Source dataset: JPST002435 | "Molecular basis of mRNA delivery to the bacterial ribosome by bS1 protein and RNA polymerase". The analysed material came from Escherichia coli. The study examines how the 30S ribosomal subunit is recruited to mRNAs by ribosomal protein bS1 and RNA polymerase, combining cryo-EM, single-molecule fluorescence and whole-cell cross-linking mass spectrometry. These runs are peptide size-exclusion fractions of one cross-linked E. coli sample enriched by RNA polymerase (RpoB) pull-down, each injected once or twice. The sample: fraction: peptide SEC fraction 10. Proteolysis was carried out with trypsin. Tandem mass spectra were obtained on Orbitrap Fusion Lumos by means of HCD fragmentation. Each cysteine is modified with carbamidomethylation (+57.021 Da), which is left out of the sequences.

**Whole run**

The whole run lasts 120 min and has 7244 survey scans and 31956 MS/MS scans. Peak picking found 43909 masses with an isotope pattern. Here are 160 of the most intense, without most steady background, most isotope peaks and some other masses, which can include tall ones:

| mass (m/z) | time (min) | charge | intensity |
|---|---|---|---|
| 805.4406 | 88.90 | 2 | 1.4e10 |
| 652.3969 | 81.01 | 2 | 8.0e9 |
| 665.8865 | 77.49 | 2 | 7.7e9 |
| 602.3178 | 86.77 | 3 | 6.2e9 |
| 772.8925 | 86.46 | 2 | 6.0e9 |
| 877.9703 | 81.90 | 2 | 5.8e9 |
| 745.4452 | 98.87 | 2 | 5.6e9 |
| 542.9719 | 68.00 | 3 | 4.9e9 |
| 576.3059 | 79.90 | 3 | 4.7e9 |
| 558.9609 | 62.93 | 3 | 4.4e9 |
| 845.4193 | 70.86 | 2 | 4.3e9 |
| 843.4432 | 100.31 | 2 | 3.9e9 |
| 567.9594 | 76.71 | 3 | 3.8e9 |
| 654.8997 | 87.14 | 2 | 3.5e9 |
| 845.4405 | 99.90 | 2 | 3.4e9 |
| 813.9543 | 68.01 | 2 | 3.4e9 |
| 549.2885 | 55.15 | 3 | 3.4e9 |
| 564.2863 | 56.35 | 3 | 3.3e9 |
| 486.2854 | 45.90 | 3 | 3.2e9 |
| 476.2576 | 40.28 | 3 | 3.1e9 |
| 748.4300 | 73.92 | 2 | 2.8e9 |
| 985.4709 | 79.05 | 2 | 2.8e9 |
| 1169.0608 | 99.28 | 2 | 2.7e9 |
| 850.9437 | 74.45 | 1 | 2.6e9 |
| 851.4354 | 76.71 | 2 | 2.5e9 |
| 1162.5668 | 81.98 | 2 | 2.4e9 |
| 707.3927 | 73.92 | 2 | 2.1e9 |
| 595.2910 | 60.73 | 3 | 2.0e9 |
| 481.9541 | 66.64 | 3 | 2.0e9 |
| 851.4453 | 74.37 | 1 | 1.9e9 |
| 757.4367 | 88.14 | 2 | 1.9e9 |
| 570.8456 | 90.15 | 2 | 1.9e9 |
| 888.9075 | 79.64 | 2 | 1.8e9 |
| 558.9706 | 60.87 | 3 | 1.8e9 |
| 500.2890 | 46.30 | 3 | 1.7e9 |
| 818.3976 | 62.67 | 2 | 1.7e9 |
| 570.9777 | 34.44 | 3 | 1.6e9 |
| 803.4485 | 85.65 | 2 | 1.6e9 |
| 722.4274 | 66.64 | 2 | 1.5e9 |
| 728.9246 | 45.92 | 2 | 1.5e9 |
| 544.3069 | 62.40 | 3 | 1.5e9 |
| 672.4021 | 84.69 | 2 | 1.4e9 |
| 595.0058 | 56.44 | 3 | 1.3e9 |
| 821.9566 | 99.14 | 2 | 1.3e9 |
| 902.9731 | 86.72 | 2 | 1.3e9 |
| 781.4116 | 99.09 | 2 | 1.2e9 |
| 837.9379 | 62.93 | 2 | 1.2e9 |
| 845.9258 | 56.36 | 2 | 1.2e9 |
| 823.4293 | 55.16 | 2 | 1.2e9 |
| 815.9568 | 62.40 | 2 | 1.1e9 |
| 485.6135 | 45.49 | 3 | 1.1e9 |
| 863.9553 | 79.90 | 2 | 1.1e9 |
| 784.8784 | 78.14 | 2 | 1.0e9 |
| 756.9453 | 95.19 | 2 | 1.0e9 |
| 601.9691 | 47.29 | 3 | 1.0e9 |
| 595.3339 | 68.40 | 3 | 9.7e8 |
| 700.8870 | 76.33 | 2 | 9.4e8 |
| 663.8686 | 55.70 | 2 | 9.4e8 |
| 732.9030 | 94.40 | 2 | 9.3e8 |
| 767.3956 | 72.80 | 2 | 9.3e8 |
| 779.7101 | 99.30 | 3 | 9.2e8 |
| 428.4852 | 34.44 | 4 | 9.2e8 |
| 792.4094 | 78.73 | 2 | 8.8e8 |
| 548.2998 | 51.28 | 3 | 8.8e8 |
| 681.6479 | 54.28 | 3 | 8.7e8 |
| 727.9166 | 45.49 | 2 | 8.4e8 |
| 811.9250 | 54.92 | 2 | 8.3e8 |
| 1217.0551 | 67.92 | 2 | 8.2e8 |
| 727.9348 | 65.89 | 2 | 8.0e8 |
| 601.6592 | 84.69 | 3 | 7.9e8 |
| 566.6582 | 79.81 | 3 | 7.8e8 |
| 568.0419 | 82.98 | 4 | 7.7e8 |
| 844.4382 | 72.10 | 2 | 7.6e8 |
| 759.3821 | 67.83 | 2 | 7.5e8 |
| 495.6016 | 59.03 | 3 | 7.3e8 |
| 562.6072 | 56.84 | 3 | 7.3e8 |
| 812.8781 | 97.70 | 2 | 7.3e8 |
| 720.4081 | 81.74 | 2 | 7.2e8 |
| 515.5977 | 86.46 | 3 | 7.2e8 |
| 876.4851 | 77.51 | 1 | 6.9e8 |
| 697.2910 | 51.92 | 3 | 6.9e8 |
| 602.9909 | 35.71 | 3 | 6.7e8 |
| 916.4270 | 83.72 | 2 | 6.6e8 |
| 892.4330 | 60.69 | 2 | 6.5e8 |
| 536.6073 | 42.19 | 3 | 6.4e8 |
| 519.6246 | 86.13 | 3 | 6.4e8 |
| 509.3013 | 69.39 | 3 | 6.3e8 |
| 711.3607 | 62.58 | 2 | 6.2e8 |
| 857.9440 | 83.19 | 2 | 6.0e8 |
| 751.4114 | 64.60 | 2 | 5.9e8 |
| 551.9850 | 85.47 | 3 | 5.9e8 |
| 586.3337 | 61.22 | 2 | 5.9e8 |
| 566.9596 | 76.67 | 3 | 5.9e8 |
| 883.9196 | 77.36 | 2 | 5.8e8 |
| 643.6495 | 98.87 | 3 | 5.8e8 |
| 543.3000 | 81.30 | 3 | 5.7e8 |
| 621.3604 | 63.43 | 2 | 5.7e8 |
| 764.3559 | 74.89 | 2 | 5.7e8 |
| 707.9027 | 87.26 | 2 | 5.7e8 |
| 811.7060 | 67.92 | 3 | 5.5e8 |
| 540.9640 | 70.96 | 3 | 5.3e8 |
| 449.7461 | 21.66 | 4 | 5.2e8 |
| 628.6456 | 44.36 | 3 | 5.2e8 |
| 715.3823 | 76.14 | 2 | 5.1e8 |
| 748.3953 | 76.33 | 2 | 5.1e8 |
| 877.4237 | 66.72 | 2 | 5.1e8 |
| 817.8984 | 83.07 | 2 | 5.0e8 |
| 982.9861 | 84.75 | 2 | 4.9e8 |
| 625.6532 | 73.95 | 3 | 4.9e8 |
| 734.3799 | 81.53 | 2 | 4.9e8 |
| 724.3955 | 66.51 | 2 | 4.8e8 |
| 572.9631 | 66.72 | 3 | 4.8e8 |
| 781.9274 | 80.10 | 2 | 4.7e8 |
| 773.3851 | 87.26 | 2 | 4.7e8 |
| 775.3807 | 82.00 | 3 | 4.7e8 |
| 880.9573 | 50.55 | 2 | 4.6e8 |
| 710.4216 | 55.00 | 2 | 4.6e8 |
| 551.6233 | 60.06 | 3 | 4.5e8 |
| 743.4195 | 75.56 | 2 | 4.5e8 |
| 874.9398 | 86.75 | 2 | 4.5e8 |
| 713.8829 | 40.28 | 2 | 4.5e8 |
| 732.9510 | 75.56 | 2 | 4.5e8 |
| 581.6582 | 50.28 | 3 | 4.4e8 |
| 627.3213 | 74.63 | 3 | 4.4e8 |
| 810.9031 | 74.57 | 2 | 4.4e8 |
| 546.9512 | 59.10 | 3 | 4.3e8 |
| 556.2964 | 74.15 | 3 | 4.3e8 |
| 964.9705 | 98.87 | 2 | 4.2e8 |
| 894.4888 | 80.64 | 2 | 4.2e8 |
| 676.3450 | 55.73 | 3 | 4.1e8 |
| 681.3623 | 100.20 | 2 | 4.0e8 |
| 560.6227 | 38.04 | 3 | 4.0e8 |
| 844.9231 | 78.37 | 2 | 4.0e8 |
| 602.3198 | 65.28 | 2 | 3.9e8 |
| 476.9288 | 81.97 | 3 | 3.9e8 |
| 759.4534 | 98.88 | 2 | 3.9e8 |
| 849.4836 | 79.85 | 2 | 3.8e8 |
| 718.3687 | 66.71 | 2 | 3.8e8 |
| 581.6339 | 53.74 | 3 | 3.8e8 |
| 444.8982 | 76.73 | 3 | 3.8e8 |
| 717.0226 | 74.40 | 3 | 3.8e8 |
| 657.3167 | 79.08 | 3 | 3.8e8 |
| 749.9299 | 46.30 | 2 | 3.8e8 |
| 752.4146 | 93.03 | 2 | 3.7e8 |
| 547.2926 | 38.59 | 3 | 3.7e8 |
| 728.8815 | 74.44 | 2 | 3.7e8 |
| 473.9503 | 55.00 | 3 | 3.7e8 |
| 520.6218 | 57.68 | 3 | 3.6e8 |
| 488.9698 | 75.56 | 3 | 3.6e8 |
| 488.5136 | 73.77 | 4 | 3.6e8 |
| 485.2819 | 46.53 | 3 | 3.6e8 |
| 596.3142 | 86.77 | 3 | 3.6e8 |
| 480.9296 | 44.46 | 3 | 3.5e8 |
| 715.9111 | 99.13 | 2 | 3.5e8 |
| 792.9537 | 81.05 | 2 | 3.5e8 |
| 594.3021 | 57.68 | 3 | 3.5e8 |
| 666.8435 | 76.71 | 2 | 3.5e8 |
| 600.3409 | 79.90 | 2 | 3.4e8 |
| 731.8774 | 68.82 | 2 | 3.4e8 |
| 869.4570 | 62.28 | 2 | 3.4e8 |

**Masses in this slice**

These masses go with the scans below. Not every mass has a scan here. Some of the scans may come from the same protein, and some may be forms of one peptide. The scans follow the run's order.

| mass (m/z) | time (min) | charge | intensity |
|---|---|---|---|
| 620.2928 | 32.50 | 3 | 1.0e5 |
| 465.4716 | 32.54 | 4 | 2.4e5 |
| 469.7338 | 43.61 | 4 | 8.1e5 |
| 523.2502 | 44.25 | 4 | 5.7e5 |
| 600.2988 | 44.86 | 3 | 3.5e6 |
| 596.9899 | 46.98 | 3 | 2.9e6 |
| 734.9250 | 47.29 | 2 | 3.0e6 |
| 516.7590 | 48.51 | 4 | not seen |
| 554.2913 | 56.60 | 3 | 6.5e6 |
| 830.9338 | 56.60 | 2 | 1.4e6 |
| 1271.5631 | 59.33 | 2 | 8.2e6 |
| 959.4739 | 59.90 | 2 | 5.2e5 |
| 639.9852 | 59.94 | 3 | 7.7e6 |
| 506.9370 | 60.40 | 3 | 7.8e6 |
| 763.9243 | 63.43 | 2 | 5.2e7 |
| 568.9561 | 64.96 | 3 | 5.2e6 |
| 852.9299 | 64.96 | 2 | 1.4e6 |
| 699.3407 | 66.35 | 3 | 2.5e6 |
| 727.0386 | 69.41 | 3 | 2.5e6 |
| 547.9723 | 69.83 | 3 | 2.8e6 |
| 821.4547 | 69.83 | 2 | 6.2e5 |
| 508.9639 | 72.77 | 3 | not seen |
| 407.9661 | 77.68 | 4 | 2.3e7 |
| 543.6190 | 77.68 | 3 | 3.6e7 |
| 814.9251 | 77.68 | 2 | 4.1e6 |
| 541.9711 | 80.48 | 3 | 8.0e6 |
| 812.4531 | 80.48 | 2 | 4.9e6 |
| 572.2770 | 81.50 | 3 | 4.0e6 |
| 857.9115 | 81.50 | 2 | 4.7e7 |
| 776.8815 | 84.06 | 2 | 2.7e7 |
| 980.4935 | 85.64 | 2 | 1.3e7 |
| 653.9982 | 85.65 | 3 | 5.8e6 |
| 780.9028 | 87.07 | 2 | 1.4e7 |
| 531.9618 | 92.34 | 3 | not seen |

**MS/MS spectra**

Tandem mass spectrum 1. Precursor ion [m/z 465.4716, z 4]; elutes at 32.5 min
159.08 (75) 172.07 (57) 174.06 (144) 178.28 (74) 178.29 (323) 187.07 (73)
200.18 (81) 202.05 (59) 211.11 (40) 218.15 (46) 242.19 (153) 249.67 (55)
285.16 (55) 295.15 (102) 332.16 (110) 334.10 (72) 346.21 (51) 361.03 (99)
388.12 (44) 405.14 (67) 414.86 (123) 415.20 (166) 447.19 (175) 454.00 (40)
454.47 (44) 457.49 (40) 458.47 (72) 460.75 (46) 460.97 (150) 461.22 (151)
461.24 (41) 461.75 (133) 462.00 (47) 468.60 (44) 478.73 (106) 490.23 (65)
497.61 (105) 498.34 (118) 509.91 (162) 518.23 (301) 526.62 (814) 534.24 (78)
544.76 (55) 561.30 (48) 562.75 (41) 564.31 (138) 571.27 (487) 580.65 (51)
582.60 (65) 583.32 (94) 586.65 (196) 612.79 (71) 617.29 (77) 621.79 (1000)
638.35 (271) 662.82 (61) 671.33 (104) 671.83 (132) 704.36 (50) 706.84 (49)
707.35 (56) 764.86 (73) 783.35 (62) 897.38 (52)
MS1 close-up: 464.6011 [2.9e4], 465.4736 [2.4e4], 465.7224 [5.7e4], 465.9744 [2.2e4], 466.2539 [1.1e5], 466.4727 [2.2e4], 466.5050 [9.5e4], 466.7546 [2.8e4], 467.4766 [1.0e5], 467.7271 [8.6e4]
Top hit: LW[Dioxidation]DAVTGQHDKDDQAK
Conf.: good
Source protein: Potassium binding protein Kbp (kbp, P0ADE6)
Peaks accounted for: 621.79: y11^2+, 571.27: y10^2+, 518.23: b4, 447.19: b3, 415.20: y11^3+ iso1, 509.91: y14^3+, 461.22: parent-NH3^4+, 460.97: parent-H2O^4+, 671.83: y12^2+ iso1, 414.86: y11^3+, 332.16: b2, 478.73: y8^2+, 671.33: y12^2+, 534.24: y9-NH3^2+, 617.29: b5, 159.08: int(TG), 187.07: int(DA), 334.10: int(W[Dioxidation]D), 612.79: y11-H2O^2+, 405.14: int(W[Dioxidation]DA), 490.23: a4, 582.60: y15^3+, 707.35: y13^2+ iso1, 346.21: y3, 704.36: y6, 706.84: y13^2+, 218.15: y2, 461.24: y4, 562.75: y10-NH3^2+

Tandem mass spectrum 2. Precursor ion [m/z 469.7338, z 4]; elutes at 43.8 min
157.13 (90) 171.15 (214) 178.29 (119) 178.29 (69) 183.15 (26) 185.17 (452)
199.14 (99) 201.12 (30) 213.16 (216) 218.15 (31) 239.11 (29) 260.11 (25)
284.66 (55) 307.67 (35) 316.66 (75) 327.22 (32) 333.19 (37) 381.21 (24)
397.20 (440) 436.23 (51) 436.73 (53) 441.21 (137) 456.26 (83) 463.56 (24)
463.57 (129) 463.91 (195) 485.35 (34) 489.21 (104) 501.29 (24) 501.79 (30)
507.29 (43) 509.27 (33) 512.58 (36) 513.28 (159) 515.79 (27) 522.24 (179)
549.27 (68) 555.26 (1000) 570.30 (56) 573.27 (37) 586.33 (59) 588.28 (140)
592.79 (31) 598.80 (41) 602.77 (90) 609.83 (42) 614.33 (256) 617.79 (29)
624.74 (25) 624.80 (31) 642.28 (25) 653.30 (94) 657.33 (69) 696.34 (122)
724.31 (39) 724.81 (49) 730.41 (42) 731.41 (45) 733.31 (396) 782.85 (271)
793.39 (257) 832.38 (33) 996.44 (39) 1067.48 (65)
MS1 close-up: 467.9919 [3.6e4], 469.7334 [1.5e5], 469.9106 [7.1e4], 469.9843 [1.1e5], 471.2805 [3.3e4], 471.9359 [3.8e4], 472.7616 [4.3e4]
Top hit: LVVVCTHADSHFEYAK
Conf.: firm
Source protein: Uncharacterized oxidoreductase YhhX (yhhX, P46853)
Peaks accounted for: 555.26: y14^3+, 185.17: a2, 733.31: y12^2+, 782.85: y13^2+, 213.16: b2, 171.15: int(VV-CO), 522.24: y13^3+, 588.28: y15^3+, 441.21: y7^2+, 489.21: y12^3+, 199.14: int(VV), 653.30: y11^2+, 602.77: y10^2+, 657.33: y5, 1067.48: y9, 724.81: y12-NH3^2+, 724.31: y12-H2O^2+, 996.44: y8, 832.38: y14^2+, 218.15: y2, 201.12: y2-NH3, 239.11: int(TH), 260.11: int(VC), 381.21: y3

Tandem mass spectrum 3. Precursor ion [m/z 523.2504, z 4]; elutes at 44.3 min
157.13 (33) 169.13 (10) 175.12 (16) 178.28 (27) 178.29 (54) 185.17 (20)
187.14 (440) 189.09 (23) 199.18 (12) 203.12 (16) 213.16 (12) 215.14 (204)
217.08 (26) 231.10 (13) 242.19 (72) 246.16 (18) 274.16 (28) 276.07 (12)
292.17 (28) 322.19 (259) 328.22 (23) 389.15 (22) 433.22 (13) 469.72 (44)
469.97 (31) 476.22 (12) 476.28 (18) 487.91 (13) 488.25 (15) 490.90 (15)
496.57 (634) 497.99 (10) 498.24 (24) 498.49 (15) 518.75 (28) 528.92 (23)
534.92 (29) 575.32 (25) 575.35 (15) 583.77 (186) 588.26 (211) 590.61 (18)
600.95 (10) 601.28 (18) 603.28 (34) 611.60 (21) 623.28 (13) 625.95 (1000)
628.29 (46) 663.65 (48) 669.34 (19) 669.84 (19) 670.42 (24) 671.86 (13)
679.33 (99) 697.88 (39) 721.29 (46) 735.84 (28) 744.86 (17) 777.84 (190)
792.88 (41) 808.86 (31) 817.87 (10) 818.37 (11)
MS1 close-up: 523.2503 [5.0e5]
Top hit: TLLCDPPRADRGDEGDFR
Conf.: firm
Source protein: Erythronate-4-phosphate dehydrogenase (pdxB, P05459)
Peaks accounted for: 625.95: y16^3+, 496.57: y13^3+, 187.14: a2, 322.19: y2, 588.26: y15^3+, 215.14: b2, 663.65: y17^3+, 469.72: y16^4+, 603.28: b5, 469.97: y16^4+ iso1, 534.92: y14^3+, 735.84: y13-NH3^2+, 518.75: parent-H2O^4+, 498.24: y17^4+ iso1, 328.22: b3, 389.15: int(LCD), 175.12: y1, 498.49: y17^4+ iso2, 623.28: y5, 476.22: y8^2+, 276.07: int(CD), 497.99: y17^4+

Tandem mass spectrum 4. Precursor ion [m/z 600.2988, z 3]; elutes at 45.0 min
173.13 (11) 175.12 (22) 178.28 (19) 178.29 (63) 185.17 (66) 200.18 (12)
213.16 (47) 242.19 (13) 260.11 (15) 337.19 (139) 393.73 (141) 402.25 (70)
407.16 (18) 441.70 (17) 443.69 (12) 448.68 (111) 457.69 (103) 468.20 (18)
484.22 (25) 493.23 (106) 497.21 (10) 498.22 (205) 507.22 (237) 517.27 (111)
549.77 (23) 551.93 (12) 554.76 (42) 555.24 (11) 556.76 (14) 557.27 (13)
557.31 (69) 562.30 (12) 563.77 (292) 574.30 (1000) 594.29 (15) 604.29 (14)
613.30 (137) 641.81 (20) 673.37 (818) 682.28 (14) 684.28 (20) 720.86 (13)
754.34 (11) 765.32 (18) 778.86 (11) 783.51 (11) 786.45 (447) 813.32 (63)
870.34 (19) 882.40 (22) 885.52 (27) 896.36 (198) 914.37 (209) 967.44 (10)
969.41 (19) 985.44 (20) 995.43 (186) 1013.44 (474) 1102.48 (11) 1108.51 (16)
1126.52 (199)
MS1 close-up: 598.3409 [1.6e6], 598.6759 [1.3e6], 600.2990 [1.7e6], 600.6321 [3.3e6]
Top hit: MQAHSEETVIVGDNLR
Conf.: firm
Source protein: Ribonucleotide monophosphatase NagD (nagD, P0AF25)
Peaks accounted for: 574.30: y5, 673.37: y6, 1013.44: b9, 786.45: y7, 563.77: b10^2+, 507.22: b9^2+, 914.37: b8, 498.22: b9-H2O^2+, 1126.52: b10, 896.36: b8-H2O, 995.43: b9-H2O, 393.73: y7^2+, 337.19: y6^2+, 613.30: b11^2+, 448.68: b8-H2O^2+, 517.27: y4, 457.69: b8^2+, 402.25: y3, 185.17: int(VI-CO), 813.32: b7, 213.16: int(VI), 554.76: b10-H2O^2+, 885.52: y8, 175.12: y1, 985.44: a9, 641.81: b12^2+, 684.28: b6, 468.20: b4, 407.16: b7^2+, 1108.51: b10-H2O, 260.11: b2, 594.29: parent-H2O^3+, 604.29: b11-H2O^2+, 557.27: y5-NH3, 555.24: b5

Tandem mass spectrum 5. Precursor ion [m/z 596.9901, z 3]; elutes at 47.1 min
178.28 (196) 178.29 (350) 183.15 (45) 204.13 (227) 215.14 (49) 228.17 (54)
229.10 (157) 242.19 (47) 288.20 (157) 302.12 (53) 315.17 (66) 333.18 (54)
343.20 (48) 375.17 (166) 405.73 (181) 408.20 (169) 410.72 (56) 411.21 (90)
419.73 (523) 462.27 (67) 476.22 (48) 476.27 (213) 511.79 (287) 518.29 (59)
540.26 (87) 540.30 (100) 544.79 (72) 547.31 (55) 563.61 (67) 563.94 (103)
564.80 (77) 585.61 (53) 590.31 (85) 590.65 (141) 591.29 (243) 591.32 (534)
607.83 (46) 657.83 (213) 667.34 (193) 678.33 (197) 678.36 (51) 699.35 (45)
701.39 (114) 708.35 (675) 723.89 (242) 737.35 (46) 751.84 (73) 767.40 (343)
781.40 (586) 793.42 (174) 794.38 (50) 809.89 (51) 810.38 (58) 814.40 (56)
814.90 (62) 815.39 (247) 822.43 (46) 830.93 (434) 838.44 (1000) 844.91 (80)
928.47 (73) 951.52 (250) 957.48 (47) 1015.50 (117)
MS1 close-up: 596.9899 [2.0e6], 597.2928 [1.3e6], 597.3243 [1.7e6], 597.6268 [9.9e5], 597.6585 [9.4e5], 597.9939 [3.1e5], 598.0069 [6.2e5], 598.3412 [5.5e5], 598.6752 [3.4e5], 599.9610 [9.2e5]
Top hit: KVDIGTSHIAGYTLEGK
Conf.: firm
Source protein: Erythronate-4-phosphate dehydrogenase (pdxB, P05459)
Peaks accounted for: 781.40: y15^2+, 591.32: parent-NH3^3+, 419.73: b8^2+, 830.93: y16^2+, 767.40: y7, 511.79: b10^2+, 723.89: y14^2+, 204.13: y2, 476.27: b9^2+, 667.34: y13^2+, 793.42: b15^2+, 701.39: b7, 540.30: b11^2+, 411.21: b8-NH3^2+, 544.79: y10^2+, 315.17: y3-H2O, 410.72: b8-H2O^2+, 547.31: y5, 333.18: y3, 228.17: b2, 215.14: int(TL), 343.20: b3, 822.43: y16-NH3^2+

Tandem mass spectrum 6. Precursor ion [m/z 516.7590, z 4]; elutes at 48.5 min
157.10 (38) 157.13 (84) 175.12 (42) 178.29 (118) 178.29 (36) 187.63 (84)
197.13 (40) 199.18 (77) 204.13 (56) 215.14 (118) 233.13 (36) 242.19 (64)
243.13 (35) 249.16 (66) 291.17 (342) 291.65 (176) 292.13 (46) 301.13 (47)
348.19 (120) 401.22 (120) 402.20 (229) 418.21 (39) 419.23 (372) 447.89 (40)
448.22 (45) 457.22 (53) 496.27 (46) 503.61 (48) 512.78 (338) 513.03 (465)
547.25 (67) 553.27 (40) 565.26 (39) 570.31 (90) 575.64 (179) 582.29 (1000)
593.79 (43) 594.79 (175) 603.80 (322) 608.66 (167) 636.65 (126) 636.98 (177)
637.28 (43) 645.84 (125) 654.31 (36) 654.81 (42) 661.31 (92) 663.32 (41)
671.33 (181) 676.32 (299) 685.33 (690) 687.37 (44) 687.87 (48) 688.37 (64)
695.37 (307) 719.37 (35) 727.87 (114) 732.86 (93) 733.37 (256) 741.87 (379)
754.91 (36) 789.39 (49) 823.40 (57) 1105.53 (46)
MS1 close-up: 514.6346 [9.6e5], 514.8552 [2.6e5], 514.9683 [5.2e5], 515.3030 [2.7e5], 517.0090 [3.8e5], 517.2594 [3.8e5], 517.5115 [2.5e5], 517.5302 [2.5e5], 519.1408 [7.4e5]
Top hit: GVYHLYKDETYLYQSGK
Conf.: firm
Source protein: Peptide chain release factor 3 (prfC, P0A7I6)
Peaks accounted for: 582.29: y5, 685.33: b11^2+, 741.87: b12^2+, 419.23: y4, 291.17: y3, 603.80: b10^2+, 695.37: y6, 676.32: b11-H2O^2+, 733.37: b6, 402.20: y4-NH3, 636.98: y15^3+ iso1, 291.65: y5^2+, 594.79: b10-H2O^2+, 636.65: y15^3+, 401.22: y4-H2O, 348.19: y6^2+, 732.86: b12-H2O^2+, 570.31: b5, 823.40: b13^2+, 204.13: y2, 457.22: b4, 301.13: int(YH), 1105.53: b9, 292.13: int(YQ), 553.27: b9^2+, 565.26: y5-NH3, 157.10: b2

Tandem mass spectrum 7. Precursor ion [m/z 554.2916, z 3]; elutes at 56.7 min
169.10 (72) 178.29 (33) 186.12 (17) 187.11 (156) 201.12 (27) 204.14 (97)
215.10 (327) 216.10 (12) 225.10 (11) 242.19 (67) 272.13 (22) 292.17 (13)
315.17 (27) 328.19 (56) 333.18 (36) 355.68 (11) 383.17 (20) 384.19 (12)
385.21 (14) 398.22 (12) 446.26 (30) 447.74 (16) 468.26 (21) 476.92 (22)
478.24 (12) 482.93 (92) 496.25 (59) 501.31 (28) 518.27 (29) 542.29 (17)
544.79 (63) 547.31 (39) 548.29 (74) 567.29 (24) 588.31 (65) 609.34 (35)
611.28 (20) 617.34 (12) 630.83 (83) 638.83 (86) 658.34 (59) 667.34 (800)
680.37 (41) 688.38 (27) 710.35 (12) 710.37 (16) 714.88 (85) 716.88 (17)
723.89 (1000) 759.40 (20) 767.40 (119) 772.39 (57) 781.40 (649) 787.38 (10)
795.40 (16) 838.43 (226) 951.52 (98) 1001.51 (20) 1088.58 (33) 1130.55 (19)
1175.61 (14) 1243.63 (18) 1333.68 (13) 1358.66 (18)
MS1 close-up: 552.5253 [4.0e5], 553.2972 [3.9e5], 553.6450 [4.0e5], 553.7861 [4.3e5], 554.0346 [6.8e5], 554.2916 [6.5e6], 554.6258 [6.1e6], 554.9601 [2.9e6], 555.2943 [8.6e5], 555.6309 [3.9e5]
Relative to scan 5, this peptide measures about 128.10 Da lighter. Shared peaks include that scan's y2, y3, y5, y7, y10^2+, y13^2+, y14^2+ and y15^2+. Moved by the same mass, divided by the ion's charge: scan 5's b3 to 215.10 (b2 here), b8^2+ to 355.68 (b7^2+ here), b10^2+ to 447.74 (b9^2+ here).
Top hit: VDIGTSHIAGYTLEGK
Conf.: firm
Source protein: Erythronate-4-phosphate dehydrogenase (pdxB, P05459)
Peaks accounted for: 723.89: y14^2+, 667.34: y13^2+, 781.40: y15^2+, 215.10: b2, 838.43: y8, 187.11: a2, 767.40: y7, 951.52: y9, 204.14: y2, 482.93: y14^3+, 638.83: y12^2+, 714.88: y14-H2O^2+, 548.29: parent-H2O^3+, 588.31: y11^2+, 544.79: y10^2+, 658.34: y13-H2O^2+, 772.39: y15-H2O^2+, 328.19: b3, 547.31: y5, 333.18: y3, 1088.58: y10, 446.26: y4, 315.17: y3-H2O, 383.17: int(GTSH), 186.12: y2-H2O, 710.37: y6, 447.74: b9^2+, 1175.61: y11, 385.21: b4, 1333.68: y13, 710.35: b7, 355.68: b7^2+, 225.10: int(SH)

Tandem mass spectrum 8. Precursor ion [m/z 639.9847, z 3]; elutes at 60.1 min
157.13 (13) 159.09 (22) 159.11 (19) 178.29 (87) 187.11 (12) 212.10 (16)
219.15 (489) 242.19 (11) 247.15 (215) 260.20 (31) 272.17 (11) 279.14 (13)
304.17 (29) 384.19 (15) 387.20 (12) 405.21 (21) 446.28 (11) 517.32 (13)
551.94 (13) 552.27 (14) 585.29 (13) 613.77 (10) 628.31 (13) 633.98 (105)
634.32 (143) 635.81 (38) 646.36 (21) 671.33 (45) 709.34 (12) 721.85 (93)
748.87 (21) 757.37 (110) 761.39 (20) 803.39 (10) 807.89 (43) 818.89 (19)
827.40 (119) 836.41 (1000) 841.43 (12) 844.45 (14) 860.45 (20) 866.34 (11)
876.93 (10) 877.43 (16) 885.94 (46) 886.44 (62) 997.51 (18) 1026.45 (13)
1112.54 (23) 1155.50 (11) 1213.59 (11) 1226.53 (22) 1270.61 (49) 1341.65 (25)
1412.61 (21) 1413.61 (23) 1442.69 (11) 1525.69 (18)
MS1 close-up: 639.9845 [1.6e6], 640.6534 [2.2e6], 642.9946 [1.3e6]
Top hit: FVGTATAGTDHVDEAWLK
Conf.: firm
Source protein: Erythronate-4-phosphate dehydrogenase (pdxB, P05459)
Peaks accounted for: 836.41: y16^2+, 219.15: a2, 247.15: b2, 634.32: parent-H2O^3+ iso1, 827.40: y16-H2O^2+, 757.37: y14^2+, 633.98: parent-H2O^3+, 721.85: y13^2+, 886.44: y17^2+ iso1, 1270.61: y11, 885.94: y17^2+, 671.33: y12^2+, 807.89: y15^2+, 635.81: y11^2+, 260.20: y2, 304.17: b3, 1341.65: y12, 1112.54: y9, 159.09: imm W, 405.21: b4, 646.36: y5, 860.45: y7, 761.39: y6, 997.51: y8, 877.43: y17-NH3^2+, 517.32: y4, 387.20: b4-H2O, 1213.59: y10, 242.19: y2-H2O, 446.28: y3, 1442.69: y13, 876.93: y17-H2O^2+

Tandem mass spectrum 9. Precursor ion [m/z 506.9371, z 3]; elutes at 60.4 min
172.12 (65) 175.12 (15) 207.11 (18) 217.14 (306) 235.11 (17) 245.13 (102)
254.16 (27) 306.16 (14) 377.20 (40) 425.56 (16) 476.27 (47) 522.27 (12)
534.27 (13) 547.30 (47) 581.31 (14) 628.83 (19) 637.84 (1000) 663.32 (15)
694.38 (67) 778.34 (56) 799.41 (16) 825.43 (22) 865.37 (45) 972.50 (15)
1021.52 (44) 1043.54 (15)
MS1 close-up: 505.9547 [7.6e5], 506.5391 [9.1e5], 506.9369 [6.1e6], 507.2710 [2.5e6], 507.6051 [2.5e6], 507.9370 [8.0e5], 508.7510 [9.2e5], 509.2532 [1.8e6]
Top hit: unidentified

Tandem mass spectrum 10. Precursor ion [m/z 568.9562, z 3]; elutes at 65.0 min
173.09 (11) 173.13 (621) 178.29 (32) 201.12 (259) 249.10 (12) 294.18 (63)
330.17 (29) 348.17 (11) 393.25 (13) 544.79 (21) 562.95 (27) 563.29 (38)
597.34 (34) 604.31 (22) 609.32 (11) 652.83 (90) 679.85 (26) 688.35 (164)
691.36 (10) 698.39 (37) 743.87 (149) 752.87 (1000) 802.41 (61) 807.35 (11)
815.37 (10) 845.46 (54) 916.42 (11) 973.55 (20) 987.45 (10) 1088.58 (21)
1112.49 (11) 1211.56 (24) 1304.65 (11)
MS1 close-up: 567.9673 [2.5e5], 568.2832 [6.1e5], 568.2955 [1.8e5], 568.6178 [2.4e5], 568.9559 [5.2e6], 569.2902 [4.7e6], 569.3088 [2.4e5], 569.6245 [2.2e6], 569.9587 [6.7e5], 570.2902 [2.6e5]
Top hit: TVEASEDKFTGFVFK
Conf.: firm
Source protein: Peptide chain release factor 3 (prfC, P0A7I6)
Peaks accounted for: 752.87: y13^2+, 173.13: a2, 201.12: b2, 688.35: y12^2+, 743.87: y13-H2O^2+, 652.83: y11^2+, 294.18: y2, 802.41: y14^2+, 845.46: y7, 563.29: parent-H2O^3+ iso1, 698.39: y6, 597.34: y5, 330.17: b3, 562.95: parent-H2O^3+, 544.79: y9^2+, 1088.58: y9, 973.55: y8, 393.25: y3, 609.32: y10^2+, 1304.65: y11

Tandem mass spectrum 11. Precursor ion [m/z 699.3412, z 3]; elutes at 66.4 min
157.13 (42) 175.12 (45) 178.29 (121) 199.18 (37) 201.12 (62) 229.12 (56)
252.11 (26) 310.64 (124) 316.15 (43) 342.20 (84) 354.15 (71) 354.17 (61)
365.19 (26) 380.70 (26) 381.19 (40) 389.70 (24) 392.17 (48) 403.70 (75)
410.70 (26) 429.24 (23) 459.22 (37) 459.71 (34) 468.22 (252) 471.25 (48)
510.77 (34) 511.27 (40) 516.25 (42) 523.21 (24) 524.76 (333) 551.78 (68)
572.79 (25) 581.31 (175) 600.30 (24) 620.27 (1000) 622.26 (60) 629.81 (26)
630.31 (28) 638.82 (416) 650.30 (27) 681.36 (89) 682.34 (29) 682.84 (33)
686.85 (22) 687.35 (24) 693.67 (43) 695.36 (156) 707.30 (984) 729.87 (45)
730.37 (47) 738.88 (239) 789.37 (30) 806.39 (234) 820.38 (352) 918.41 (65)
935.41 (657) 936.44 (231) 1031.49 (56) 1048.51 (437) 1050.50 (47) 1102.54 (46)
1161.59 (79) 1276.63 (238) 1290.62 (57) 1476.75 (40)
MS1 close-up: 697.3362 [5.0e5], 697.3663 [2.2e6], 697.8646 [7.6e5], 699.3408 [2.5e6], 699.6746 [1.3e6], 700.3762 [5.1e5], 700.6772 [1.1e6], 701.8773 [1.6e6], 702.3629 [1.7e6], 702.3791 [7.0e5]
Top hit: NHLNGNGVEIIDISPMGCR
Conf.: firm
Source protein: S-ribosylhomocysteine lyase (luxS, Q8X902)
Peaks accounted for: 620.27: y5, 707.30: y6, 935.41: y8, 1048.51: b10, 638.82: b12^2+, 820.38: y7, 524.76: b10^2+, 468.22: b9^2+, 738.88: b14^2+, 1276.63: b12, 806.39: b8, 581.31: b11^2+, 695.36: b13^2+, 310.64: y5^2+, 342.20: int(VEI), 403.70: b8^2+, 354.15: y6^2+, 918.41: b9-NH3, 201.12: int(IS), 354.17: b7^2+, 1290.62: y11, 229.12: int(VE), 1031.49: b10-NH3, 392.17: y3, 471.25: int(EIID), 730.37: b14-NH3^2+, 729.87: b14-H2O^2+, 175.12: y1, 693.67: parent-NH3^3+, 316.15: int(DIS), 516.25: b10-NH3^2+, 1476.75: b14, 459.22: b9-H2O^2+, 459.71: b9-NH3^2+, 789.37: b8-NH3, 630.31: b12-NH3^2+, 650.30: b6, 410.70: y7^2+, 629.81: b12-H2O^2+, 252.11: b2, 365.19: b3, 572.79: b11-NH3^2+, 523.21: y4, 687.35: b13-NH3^2+ iso1, 429.24: int(IDIS), 686.85: b13-NH3^2+

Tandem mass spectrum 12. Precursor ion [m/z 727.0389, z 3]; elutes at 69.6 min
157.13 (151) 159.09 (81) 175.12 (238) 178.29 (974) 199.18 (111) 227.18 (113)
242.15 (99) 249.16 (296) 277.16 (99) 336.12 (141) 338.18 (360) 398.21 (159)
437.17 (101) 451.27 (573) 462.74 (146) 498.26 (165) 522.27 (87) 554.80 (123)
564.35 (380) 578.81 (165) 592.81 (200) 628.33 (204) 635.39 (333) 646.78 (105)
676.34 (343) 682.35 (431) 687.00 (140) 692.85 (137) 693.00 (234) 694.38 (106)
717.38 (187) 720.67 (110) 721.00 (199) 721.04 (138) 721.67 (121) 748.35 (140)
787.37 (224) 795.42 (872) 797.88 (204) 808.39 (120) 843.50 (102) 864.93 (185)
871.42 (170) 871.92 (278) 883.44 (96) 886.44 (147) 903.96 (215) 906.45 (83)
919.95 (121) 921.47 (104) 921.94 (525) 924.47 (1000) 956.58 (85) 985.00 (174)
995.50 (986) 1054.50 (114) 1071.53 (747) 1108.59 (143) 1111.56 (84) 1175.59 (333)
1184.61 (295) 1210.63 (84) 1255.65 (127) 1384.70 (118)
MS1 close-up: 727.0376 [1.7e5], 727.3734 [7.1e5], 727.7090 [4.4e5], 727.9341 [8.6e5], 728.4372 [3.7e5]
Top hit: IKTWQDNGGALAECAILYR
Conf.: firm
Source protein: DNA helicase II (uvrD, P03018)
Peaks accounted for: 924.47: y7, 995.50: y8, 795.42: y6, 1071.53: b10, 451.27: y3, 564.35: y4, 338.18: y2, 635.39: y5, 249.16: int(LY-CO), 1184.61: b11, 175.12: y1, 628.33: b12^2+, 592.81: b11^2+, 864.93: b16^2+, 498.26: y8^2+, 398.21: y6^2+, 462.74: y7^2+, 1108.59: y9, 721.04: parent-H2O^3+, 692.85: b13^2+, 1255.65: b12, 554.80: y9^2+, 808.39: b15^2+, 1384.70: b13, 1054.50: b10-NH3, 227.18: int(IL), 199.18: int(IL-CO), 921.47: b17^2+, 242.15: int(GAL), 277.16: int(LY), 906.45: y7-H2O, 159.09: imm W

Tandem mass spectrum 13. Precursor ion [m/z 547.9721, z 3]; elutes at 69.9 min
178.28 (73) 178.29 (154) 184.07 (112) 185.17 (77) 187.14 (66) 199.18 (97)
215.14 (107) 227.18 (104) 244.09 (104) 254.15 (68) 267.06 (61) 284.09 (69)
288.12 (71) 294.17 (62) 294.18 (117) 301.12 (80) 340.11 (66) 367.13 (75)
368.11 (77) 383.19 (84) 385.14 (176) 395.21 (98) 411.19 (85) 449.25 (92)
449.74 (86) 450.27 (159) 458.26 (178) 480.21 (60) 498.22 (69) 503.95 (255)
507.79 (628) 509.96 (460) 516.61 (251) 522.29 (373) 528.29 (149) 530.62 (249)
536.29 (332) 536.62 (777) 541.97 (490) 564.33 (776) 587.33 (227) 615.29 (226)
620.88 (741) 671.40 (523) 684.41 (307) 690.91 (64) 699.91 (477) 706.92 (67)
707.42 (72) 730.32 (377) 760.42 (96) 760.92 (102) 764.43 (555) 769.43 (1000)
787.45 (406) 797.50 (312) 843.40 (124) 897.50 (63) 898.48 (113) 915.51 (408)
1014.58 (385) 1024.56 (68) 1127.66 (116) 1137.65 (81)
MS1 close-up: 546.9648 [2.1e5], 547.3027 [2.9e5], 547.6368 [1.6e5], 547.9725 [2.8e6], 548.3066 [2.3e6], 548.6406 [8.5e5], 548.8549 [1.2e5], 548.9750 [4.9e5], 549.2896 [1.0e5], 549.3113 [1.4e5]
Top hit: KPM[Oxidation]VLVILDGYGYR as its M+2 isotope
Conf.: fair
Source protein: 2,3-bisphosphoglycerate-independent phosphoglycerate mutase (gpmI, Q8XDE9), if the peptide is right
Peaks accounted for: 730.32: y6, 797.50: b7, 684.41: b6, 615.29: y5, 843.40: y7, 395.21: y3

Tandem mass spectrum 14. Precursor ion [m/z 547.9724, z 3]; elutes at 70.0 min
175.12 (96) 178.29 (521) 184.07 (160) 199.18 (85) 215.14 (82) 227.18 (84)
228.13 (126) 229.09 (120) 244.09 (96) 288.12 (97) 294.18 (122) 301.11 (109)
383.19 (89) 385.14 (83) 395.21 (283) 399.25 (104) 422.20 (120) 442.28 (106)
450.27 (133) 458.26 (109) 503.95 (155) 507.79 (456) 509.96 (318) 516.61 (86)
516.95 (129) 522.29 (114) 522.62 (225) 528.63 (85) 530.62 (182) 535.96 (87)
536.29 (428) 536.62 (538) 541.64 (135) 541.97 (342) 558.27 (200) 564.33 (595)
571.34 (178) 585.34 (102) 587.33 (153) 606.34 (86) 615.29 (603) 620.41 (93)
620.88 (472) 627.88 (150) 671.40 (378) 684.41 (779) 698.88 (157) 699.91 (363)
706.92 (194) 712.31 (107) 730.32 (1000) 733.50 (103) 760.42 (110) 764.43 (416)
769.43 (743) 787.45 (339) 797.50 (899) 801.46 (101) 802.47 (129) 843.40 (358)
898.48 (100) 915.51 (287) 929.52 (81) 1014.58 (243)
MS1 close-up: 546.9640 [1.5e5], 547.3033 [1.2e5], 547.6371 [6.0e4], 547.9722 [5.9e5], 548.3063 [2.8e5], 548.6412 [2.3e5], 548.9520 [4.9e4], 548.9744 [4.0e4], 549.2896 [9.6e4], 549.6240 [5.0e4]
Top hit: KPM[Oxidation]VLVILDGYGYR as its M+2 isotope
Conf.: firm
Source protein: 2,3-bisphosphoglycerate-independent phosphoglycerate mutase (gpmI, Q8XDE9)
Peaks accounted for: 730.32: y6, 797.50: b7, 684.41: b6, 615.29: y5, 843.40: y7, 395.21: y3, 558.27: y4, 698.88: y12-H2O^2+, 422.20: y7^2+, 712.31: y6-H2O, 399.25: b7^2+, 733.50: b7-CH4SO, 585.34: b5, 175.12: y1, 620.41: b6-CH4SO

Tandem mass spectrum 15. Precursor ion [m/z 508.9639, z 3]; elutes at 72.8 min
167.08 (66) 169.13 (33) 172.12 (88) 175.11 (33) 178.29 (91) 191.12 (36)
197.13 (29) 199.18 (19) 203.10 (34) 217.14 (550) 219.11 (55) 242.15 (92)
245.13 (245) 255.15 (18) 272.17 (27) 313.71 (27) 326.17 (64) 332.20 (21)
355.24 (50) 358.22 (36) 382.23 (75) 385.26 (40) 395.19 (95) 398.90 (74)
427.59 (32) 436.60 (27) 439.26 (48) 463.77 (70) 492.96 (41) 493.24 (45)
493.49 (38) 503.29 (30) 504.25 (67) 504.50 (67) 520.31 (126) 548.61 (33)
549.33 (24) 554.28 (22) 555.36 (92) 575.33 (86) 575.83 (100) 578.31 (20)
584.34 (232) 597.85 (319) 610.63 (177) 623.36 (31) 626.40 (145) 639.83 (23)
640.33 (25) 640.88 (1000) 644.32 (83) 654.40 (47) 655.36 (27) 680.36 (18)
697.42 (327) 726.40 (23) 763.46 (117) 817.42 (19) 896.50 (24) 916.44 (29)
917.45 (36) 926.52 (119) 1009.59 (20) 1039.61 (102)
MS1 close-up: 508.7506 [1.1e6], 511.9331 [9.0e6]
Top hit: MLLQLYHAGILPR
Conf.: firm
Source protein: Murein tetrapeptide carboxypeptidase (ldcA, Q8XDJ8)
Peaks accounted for: 640.88: y11^2+, 217.14: a2, 697.42: y12^2+, 245.13: b2, 584.34: y10^2+, 626.40: y6, 520.31: y9^2+, 926.52: y8, 763.46: y7, 1039.61: y9, 575.83: y10-NH3^2+, 555.36: y5, 242.15: int(LQ), 382.23: y7^2+, 463.77: y8^2+, 355.24: int(LLQ), 385.26: y3, 358.22: b3, 427.59: y11^3+, 503.29: parent-NH3^3+, 272.17: y2, 255.15: y2-NH3

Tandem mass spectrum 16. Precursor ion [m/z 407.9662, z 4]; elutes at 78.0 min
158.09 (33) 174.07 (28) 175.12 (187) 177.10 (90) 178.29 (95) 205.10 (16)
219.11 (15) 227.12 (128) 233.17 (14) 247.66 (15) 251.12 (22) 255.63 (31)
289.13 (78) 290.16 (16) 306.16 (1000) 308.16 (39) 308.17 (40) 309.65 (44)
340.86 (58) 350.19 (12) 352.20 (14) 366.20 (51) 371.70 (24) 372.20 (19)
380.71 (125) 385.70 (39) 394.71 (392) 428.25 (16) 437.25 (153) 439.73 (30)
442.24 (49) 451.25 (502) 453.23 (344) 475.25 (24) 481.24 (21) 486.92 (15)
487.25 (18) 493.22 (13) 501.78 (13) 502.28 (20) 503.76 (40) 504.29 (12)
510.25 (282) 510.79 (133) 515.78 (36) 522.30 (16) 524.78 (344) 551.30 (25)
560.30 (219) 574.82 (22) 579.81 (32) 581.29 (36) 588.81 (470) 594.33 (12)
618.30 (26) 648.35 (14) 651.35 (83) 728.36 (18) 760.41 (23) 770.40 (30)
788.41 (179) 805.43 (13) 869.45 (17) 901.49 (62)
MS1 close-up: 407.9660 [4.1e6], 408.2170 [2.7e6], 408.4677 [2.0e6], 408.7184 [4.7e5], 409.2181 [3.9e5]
Top hit: GIHTLEHLFAGFMR
Conf.: firm
Source protein: S-ribosylhomocysteine lyase (luxS, Q8X902)
Peaks accounted for: 306.16: y2, 451.25: b8^2+, 588.81: b11^2+, 394.71: b7^2+, 524.78: b9^2+, 453.23: y3, 510.25: y4, 560.30: b10^2+, 175.12: y1, 788.41: b7, 227.12: y3^2+, 177.10: int(GF-CO), 651.35: b6, 289.13: y2-NH3, 901.49: b8, 442.24: b8-H2O^2+, 308.17: b3, 385.70: b7-H2O^2+, 515.78: b9-H2O^2+, 581.29: y5, 158.09: y1-NH3, 579.81: b11-H2O^2+, 255.63: y4^2+, 770.40: b7-H2O, 551.30: b10-H2O^2+, 760.41: a7, 481.24: y8-NH3^2+, 487.25: y12^3+ iso1, 728.36: y6, 522.30: b5, 205.10: int(GF), 290.16: b3-H2O, 486.92: y12^3+, 219.11: int(FA), 352.20: int(IHT), 493.22: y4-NH3, 350.19: b9^3+, 504.29: b5-H2O

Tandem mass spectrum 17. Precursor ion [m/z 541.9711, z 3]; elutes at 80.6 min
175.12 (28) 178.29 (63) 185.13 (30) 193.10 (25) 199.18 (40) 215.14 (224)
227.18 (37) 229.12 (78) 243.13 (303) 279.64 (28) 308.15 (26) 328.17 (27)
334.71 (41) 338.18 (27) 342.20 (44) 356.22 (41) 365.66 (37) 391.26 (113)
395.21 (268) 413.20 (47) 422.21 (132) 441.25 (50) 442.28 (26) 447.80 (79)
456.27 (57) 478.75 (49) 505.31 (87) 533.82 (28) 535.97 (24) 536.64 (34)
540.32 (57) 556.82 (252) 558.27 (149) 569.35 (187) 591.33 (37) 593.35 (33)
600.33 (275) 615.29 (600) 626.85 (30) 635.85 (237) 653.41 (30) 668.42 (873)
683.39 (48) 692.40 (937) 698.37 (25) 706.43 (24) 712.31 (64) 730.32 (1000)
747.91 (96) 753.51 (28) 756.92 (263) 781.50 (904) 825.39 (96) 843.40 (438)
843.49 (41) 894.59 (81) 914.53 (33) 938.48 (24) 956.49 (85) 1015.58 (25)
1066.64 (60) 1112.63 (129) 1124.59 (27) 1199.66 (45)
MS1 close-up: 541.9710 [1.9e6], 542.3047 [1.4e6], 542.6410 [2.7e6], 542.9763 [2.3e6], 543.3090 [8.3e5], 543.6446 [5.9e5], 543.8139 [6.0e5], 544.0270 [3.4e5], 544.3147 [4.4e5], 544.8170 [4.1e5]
Top hit: KPMVLVILDGYGYR
Conf.: firm
Source protein: 2,3-bisphosphoglycerate-independent phosphoglycerate mutase (gpmI, Q8XDE9)
Peaks accounted for: 730.32: y6, 781.50: b7, 668.42: b6, 615.29: y5, 843.40: y7, 395.21: y3, 569.35: b5, 558.27: y4, 422.21: y7^2+, 391.26: b7^2+, 825.39: y7-H2O, 505.31: b9^2+, 956.49: y8, 894.59: b8, 447.80: b8^2+, 229.12: int(LD), 712.31: y6-H2O, 1066.64: b10, 540.32: int(PMVLV), 456.27: b4, 441.25: int(PMVL), 478.75: y8^2+, 413.20: y7-H2O^2+, 342.20: int(ILD), 334.71: b6^2+, 199.18: int(IL-CO), 227.18: int(IL), 365.66: y6^2+, 653.41: int(PMVLVI), 279.64: y4^2+, 533.82: b10^2+, 175.12: y1, 753.51: a7, 328.17: int(PMV), 338.18: y2, 308.15: y5^2+, 938.48: y8-H2O, 535.97: parent-H2O^3+

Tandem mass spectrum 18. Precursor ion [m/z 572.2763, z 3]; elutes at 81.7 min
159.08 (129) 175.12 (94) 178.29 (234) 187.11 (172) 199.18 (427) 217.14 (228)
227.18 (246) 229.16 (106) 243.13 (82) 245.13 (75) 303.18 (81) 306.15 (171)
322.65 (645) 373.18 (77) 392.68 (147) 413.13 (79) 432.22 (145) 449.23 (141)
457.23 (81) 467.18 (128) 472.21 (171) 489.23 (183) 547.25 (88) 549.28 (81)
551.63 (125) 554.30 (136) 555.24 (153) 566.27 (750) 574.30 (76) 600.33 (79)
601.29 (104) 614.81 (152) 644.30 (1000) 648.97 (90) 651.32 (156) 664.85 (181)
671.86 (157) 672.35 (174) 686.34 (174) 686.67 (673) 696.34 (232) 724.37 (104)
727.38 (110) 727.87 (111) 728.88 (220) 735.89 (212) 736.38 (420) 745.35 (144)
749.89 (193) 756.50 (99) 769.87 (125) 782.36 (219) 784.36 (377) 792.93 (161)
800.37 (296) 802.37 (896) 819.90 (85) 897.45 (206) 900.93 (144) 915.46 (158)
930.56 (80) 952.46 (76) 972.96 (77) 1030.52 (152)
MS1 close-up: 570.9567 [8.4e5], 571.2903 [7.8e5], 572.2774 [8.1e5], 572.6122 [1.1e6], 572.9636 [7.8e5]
Top hit: TGFYMSLIGTPDEQR
Conf.: firm
Source protein: S-ribosylhomocysteine lyase (luxS, Q8X902)
Peaks accounted for: 644.30: y5, 802.37: y7, 566.27: parent-H2O^3+, 322.65: y5^2+, 199.18: int(LI-CO), 784.36: y7-H2O, 800.37: b7, 227.18: int(LI), 696.34: y12-H2O^2+, 782.36: b7-H2O, 897.45: y8-H2O, 306.15: b3, 915.46: y8, 614.81: y11-H2O^2+, 392.68: y7-H2O^2+, 432.22: y3, 745.35: y6, 449.23: y8-H2O^2+, 159.08: b2, 769.87: y13-H2O^2+, 175.12: y1, 547.25: y4, 549.28: y10-H2O^2+, 303.18: y2, 373.18: y6^2+, 952.46: b9-H2O

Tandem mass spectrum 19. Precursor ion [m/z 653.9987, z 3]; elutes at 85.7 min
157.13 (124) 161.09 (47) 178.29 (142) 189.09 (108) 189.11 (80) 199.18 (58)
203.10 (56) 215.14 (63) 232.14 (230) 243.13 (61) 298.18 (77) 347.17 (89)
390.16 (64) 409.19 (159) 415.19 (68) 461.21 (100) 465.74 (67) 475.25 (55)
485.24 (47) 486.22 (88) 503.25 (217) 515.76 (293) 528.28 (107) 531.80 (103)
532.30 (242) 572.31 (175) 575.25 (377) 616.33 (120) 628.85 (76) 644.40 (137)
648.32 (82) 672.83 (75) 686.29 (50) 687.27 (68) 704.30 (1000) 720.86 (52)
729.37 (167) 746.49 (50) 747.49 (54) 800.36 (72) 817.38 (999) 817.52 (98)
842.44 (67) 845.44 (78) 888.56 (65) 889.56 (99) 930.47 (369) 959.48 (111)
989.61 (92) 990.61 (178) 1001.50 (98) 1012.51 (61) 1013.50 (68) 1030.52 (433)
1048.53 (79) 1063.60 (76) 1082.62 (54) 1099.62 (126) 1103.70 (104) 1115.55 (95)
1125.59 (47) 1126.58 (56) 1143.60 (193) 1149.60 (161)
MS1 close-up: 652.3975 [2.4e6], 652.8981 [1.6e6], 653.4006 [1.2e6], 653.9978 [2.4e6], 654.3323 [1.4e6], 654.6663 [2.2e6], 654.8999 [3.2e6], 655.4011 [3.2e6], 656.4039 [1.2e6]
Top hit: STSNILSAANALIENNN[Deamidated]GR
Conf.: firm
Source protein: DNA helicase II (uvrD, P03018)
Peaks accounted for: 704.30: y6, 817.38: y7, 1030.52: b11, 575.25: y5, 930.47: y8, 232.14: y2, 503.25: b5, 1143.60: b12, 729.37: y14^2+, 409.19: y7^2+, 616.33: b6, 959.48: b10, 189.09: b2, 461.21: y4, 1001.50: y9, 1115.55: y10, 347.17: y3, 486.22: b5-NH3, 648.32: parent-NH3^3+, 845.44: b9, 672.83: y13^2+, 800.36: y7-NH3, 1013.50: b11-NH3, 687.27: y6-NH3, 465.74: y8^2+, 390.16: b4, 215.14: int(IE-CO), 243.13: int(IE), 1012.51: b11-H2O, 1126.58: b12-NH3, 475.25: a5, 720.86: y14-NH3^2+, 686.29: y6-H2O, 1125.59: b12-H2O, 161.09: a2, 485.24: b5-H2O

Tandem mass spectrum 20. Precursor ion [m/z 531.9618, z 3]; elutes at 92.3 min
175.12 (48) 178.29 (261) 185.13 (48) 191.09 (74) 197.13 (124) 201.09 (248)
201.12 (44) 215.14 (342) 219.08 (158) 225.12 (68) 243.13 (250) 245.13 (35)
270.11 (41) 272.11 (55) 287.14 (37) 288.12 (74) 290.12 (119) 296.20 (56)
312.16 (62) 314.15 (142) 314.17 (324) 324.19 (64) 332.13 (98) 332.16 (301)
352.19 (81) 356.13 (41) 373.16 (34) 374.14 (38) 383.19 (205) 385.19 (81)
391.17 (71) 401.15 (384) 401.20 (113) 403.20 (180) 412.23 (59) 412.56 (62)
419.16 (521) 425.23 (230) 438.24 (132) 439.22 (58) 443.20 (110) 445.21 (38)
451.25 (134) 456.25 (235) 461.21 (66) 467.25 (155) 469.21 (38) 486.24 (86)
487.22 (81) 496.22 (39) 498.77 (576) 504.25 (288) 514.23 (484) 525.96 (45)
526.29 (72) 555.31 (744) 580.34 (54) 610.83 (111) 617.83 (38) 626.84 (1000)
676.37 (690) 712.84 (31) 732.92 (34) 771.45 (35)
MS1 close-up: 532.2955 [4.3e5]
Top hit: ELVE[Methyl]LFFEEIRR
Conf.: good
Source protein: Integration host factor subunit alpha (ihfA, P0A6X9)
Peaks accounted for: 626.84: y9^2+, 555.31: y8^2+, 676.37: y10^2+, 498.77: y7^2+, 215.14: a2, 243.13: b2, 425.23: y6^2+, 467.25: b4-H2O, 451.25: y10^3+, 526.29: parent-H2O^3+ iso1, 225.12: b2-H2O, 324.19: b3-H2O, 580.34: b5-H2O, 175.12: y1, 525.96: parent-H2O^3+, 617.83: y9-H2O^2+, 732.92: y11^2+

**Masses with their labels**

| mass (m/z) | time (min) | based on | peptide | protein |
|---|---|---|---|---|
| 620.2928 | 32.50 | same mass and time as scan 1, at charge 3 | LW[Dioxidation]DAVTGQHDKDDQAK | kbp |
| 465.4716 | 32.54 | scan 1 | LW[Dioxidation]DAVTGQHDKDDQAK | kbp |
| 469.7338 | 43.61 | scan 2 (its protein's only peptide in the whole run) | LVVVCTHADSHFEYAK | yhhX (rests on one peptide) |
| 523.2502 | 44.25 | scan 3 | TLLCDPPRADRGDEGDFR | pdxB |
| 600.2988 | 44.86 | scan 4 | MQAHSEETVIVGDNLR | nagD |
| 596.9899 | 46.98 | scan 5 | KVDIGTSHIAGYTLEGK | pdxB |
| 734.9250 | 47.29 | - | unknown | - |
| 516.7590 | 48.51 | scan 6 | GVYHLYKDETYLYQSGK | prfC |
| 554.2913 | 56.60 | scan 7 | VDIGTSHIAGYTLEGK | pdxB |
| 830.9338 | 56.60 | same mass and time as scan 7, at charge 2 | VDIGTSHIAGYTLEGK | pdxB |
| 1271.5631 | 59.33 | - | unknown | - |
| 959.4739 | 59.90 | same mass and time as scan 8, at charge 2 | FVGTATAGTDHVDEAWLK | pdxB |
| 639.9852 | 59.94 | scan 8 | FVGTATAGTDHVDEAWLK | pdxB |
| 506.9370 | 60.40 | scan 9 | unknown | - |
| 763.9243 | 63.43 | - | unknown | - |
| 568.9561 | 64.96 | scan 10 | TVEASEDKFTGFVFK | prfC |
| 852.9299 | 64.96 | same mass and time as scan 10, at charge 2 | TVEASEDKFTGFVFK | prfC |
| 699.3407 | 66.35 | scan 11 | NHLNGNGVEIIDISPMGCR | luxS |
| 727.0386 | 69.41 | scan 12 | IKTWQDNGGALAECAILYR | uvrD |
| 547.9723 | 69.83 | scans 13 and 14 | KPM[Oxidation]VLVILDGYGYR as its M+2 isotope | gpmI |
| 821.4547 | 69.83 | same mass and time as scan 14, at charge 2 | KPM[Oxidation]VLVILDGYGYR as its M+2 isotope | gpmI |
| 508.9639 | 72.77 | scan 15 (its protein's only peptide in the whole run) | MLLQLYHAGILPR | ldcA (rests on one peptide) |
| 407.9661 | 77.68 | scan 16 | GIHTLEHLFAGFMR | luxS |
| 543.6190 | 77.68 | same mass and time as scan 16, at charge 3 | GIHTLEHLFAGFMR | luxS |
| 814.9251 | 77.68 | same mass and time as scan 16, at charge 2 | GIHTLEHLFAGFMR | luxS |
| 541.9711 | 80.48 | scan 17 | KPMVLVILDGYGYR | gpmI |
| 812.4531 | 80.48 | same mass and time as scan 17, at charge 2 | KPMVLVILDGYGYR | gpmI |
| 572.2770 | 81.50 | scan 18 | TGFYMSLIGTPDEQR | luxS |
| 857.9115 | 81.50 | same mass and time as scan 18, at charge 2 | TGFYMSLIGTPDEQR | luxS |
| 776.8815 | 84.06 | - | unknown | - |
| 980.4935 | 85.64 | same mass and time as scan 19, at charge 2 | STSNILSAANALIENNN[Deamidated]GR | uvrD |
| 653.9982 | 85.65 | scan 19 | STSNILSAANALIENNN[Deamidated]GR | uvrD |
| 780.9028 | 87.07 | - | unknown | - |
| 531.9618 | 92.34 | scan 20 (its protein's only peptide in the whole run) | ELVE[Methyl]LFFEEIRR | ihfA (rests on one peptide) |

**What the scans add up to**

- Scans 3, 5, 7 and 8: 4 peptides of Erythronate-4-phosphate dehydrogenase (pdxB, P05459). These scans cover residues 61-78, 142-159 and 247-263 of its 378 residues.
- Scans 6 and 10: 2 peptides of Peptide chain release factor 3 (prfC, P0A7I6). These scans cover residues 181-197 and 288-302 of its 529 residues.
- Scans 11, 16 and 18: 3 peptides of S-ribosylhomocysteine lyase (luxS, Q8X902). These scans cover residues 52-99 of its 171 residues.
- Scans 12 and 19: 2 peptides of DNA helicase II (uvrD, P03018). These scans cover residues 285-303 and 337-355 of its 720 residues.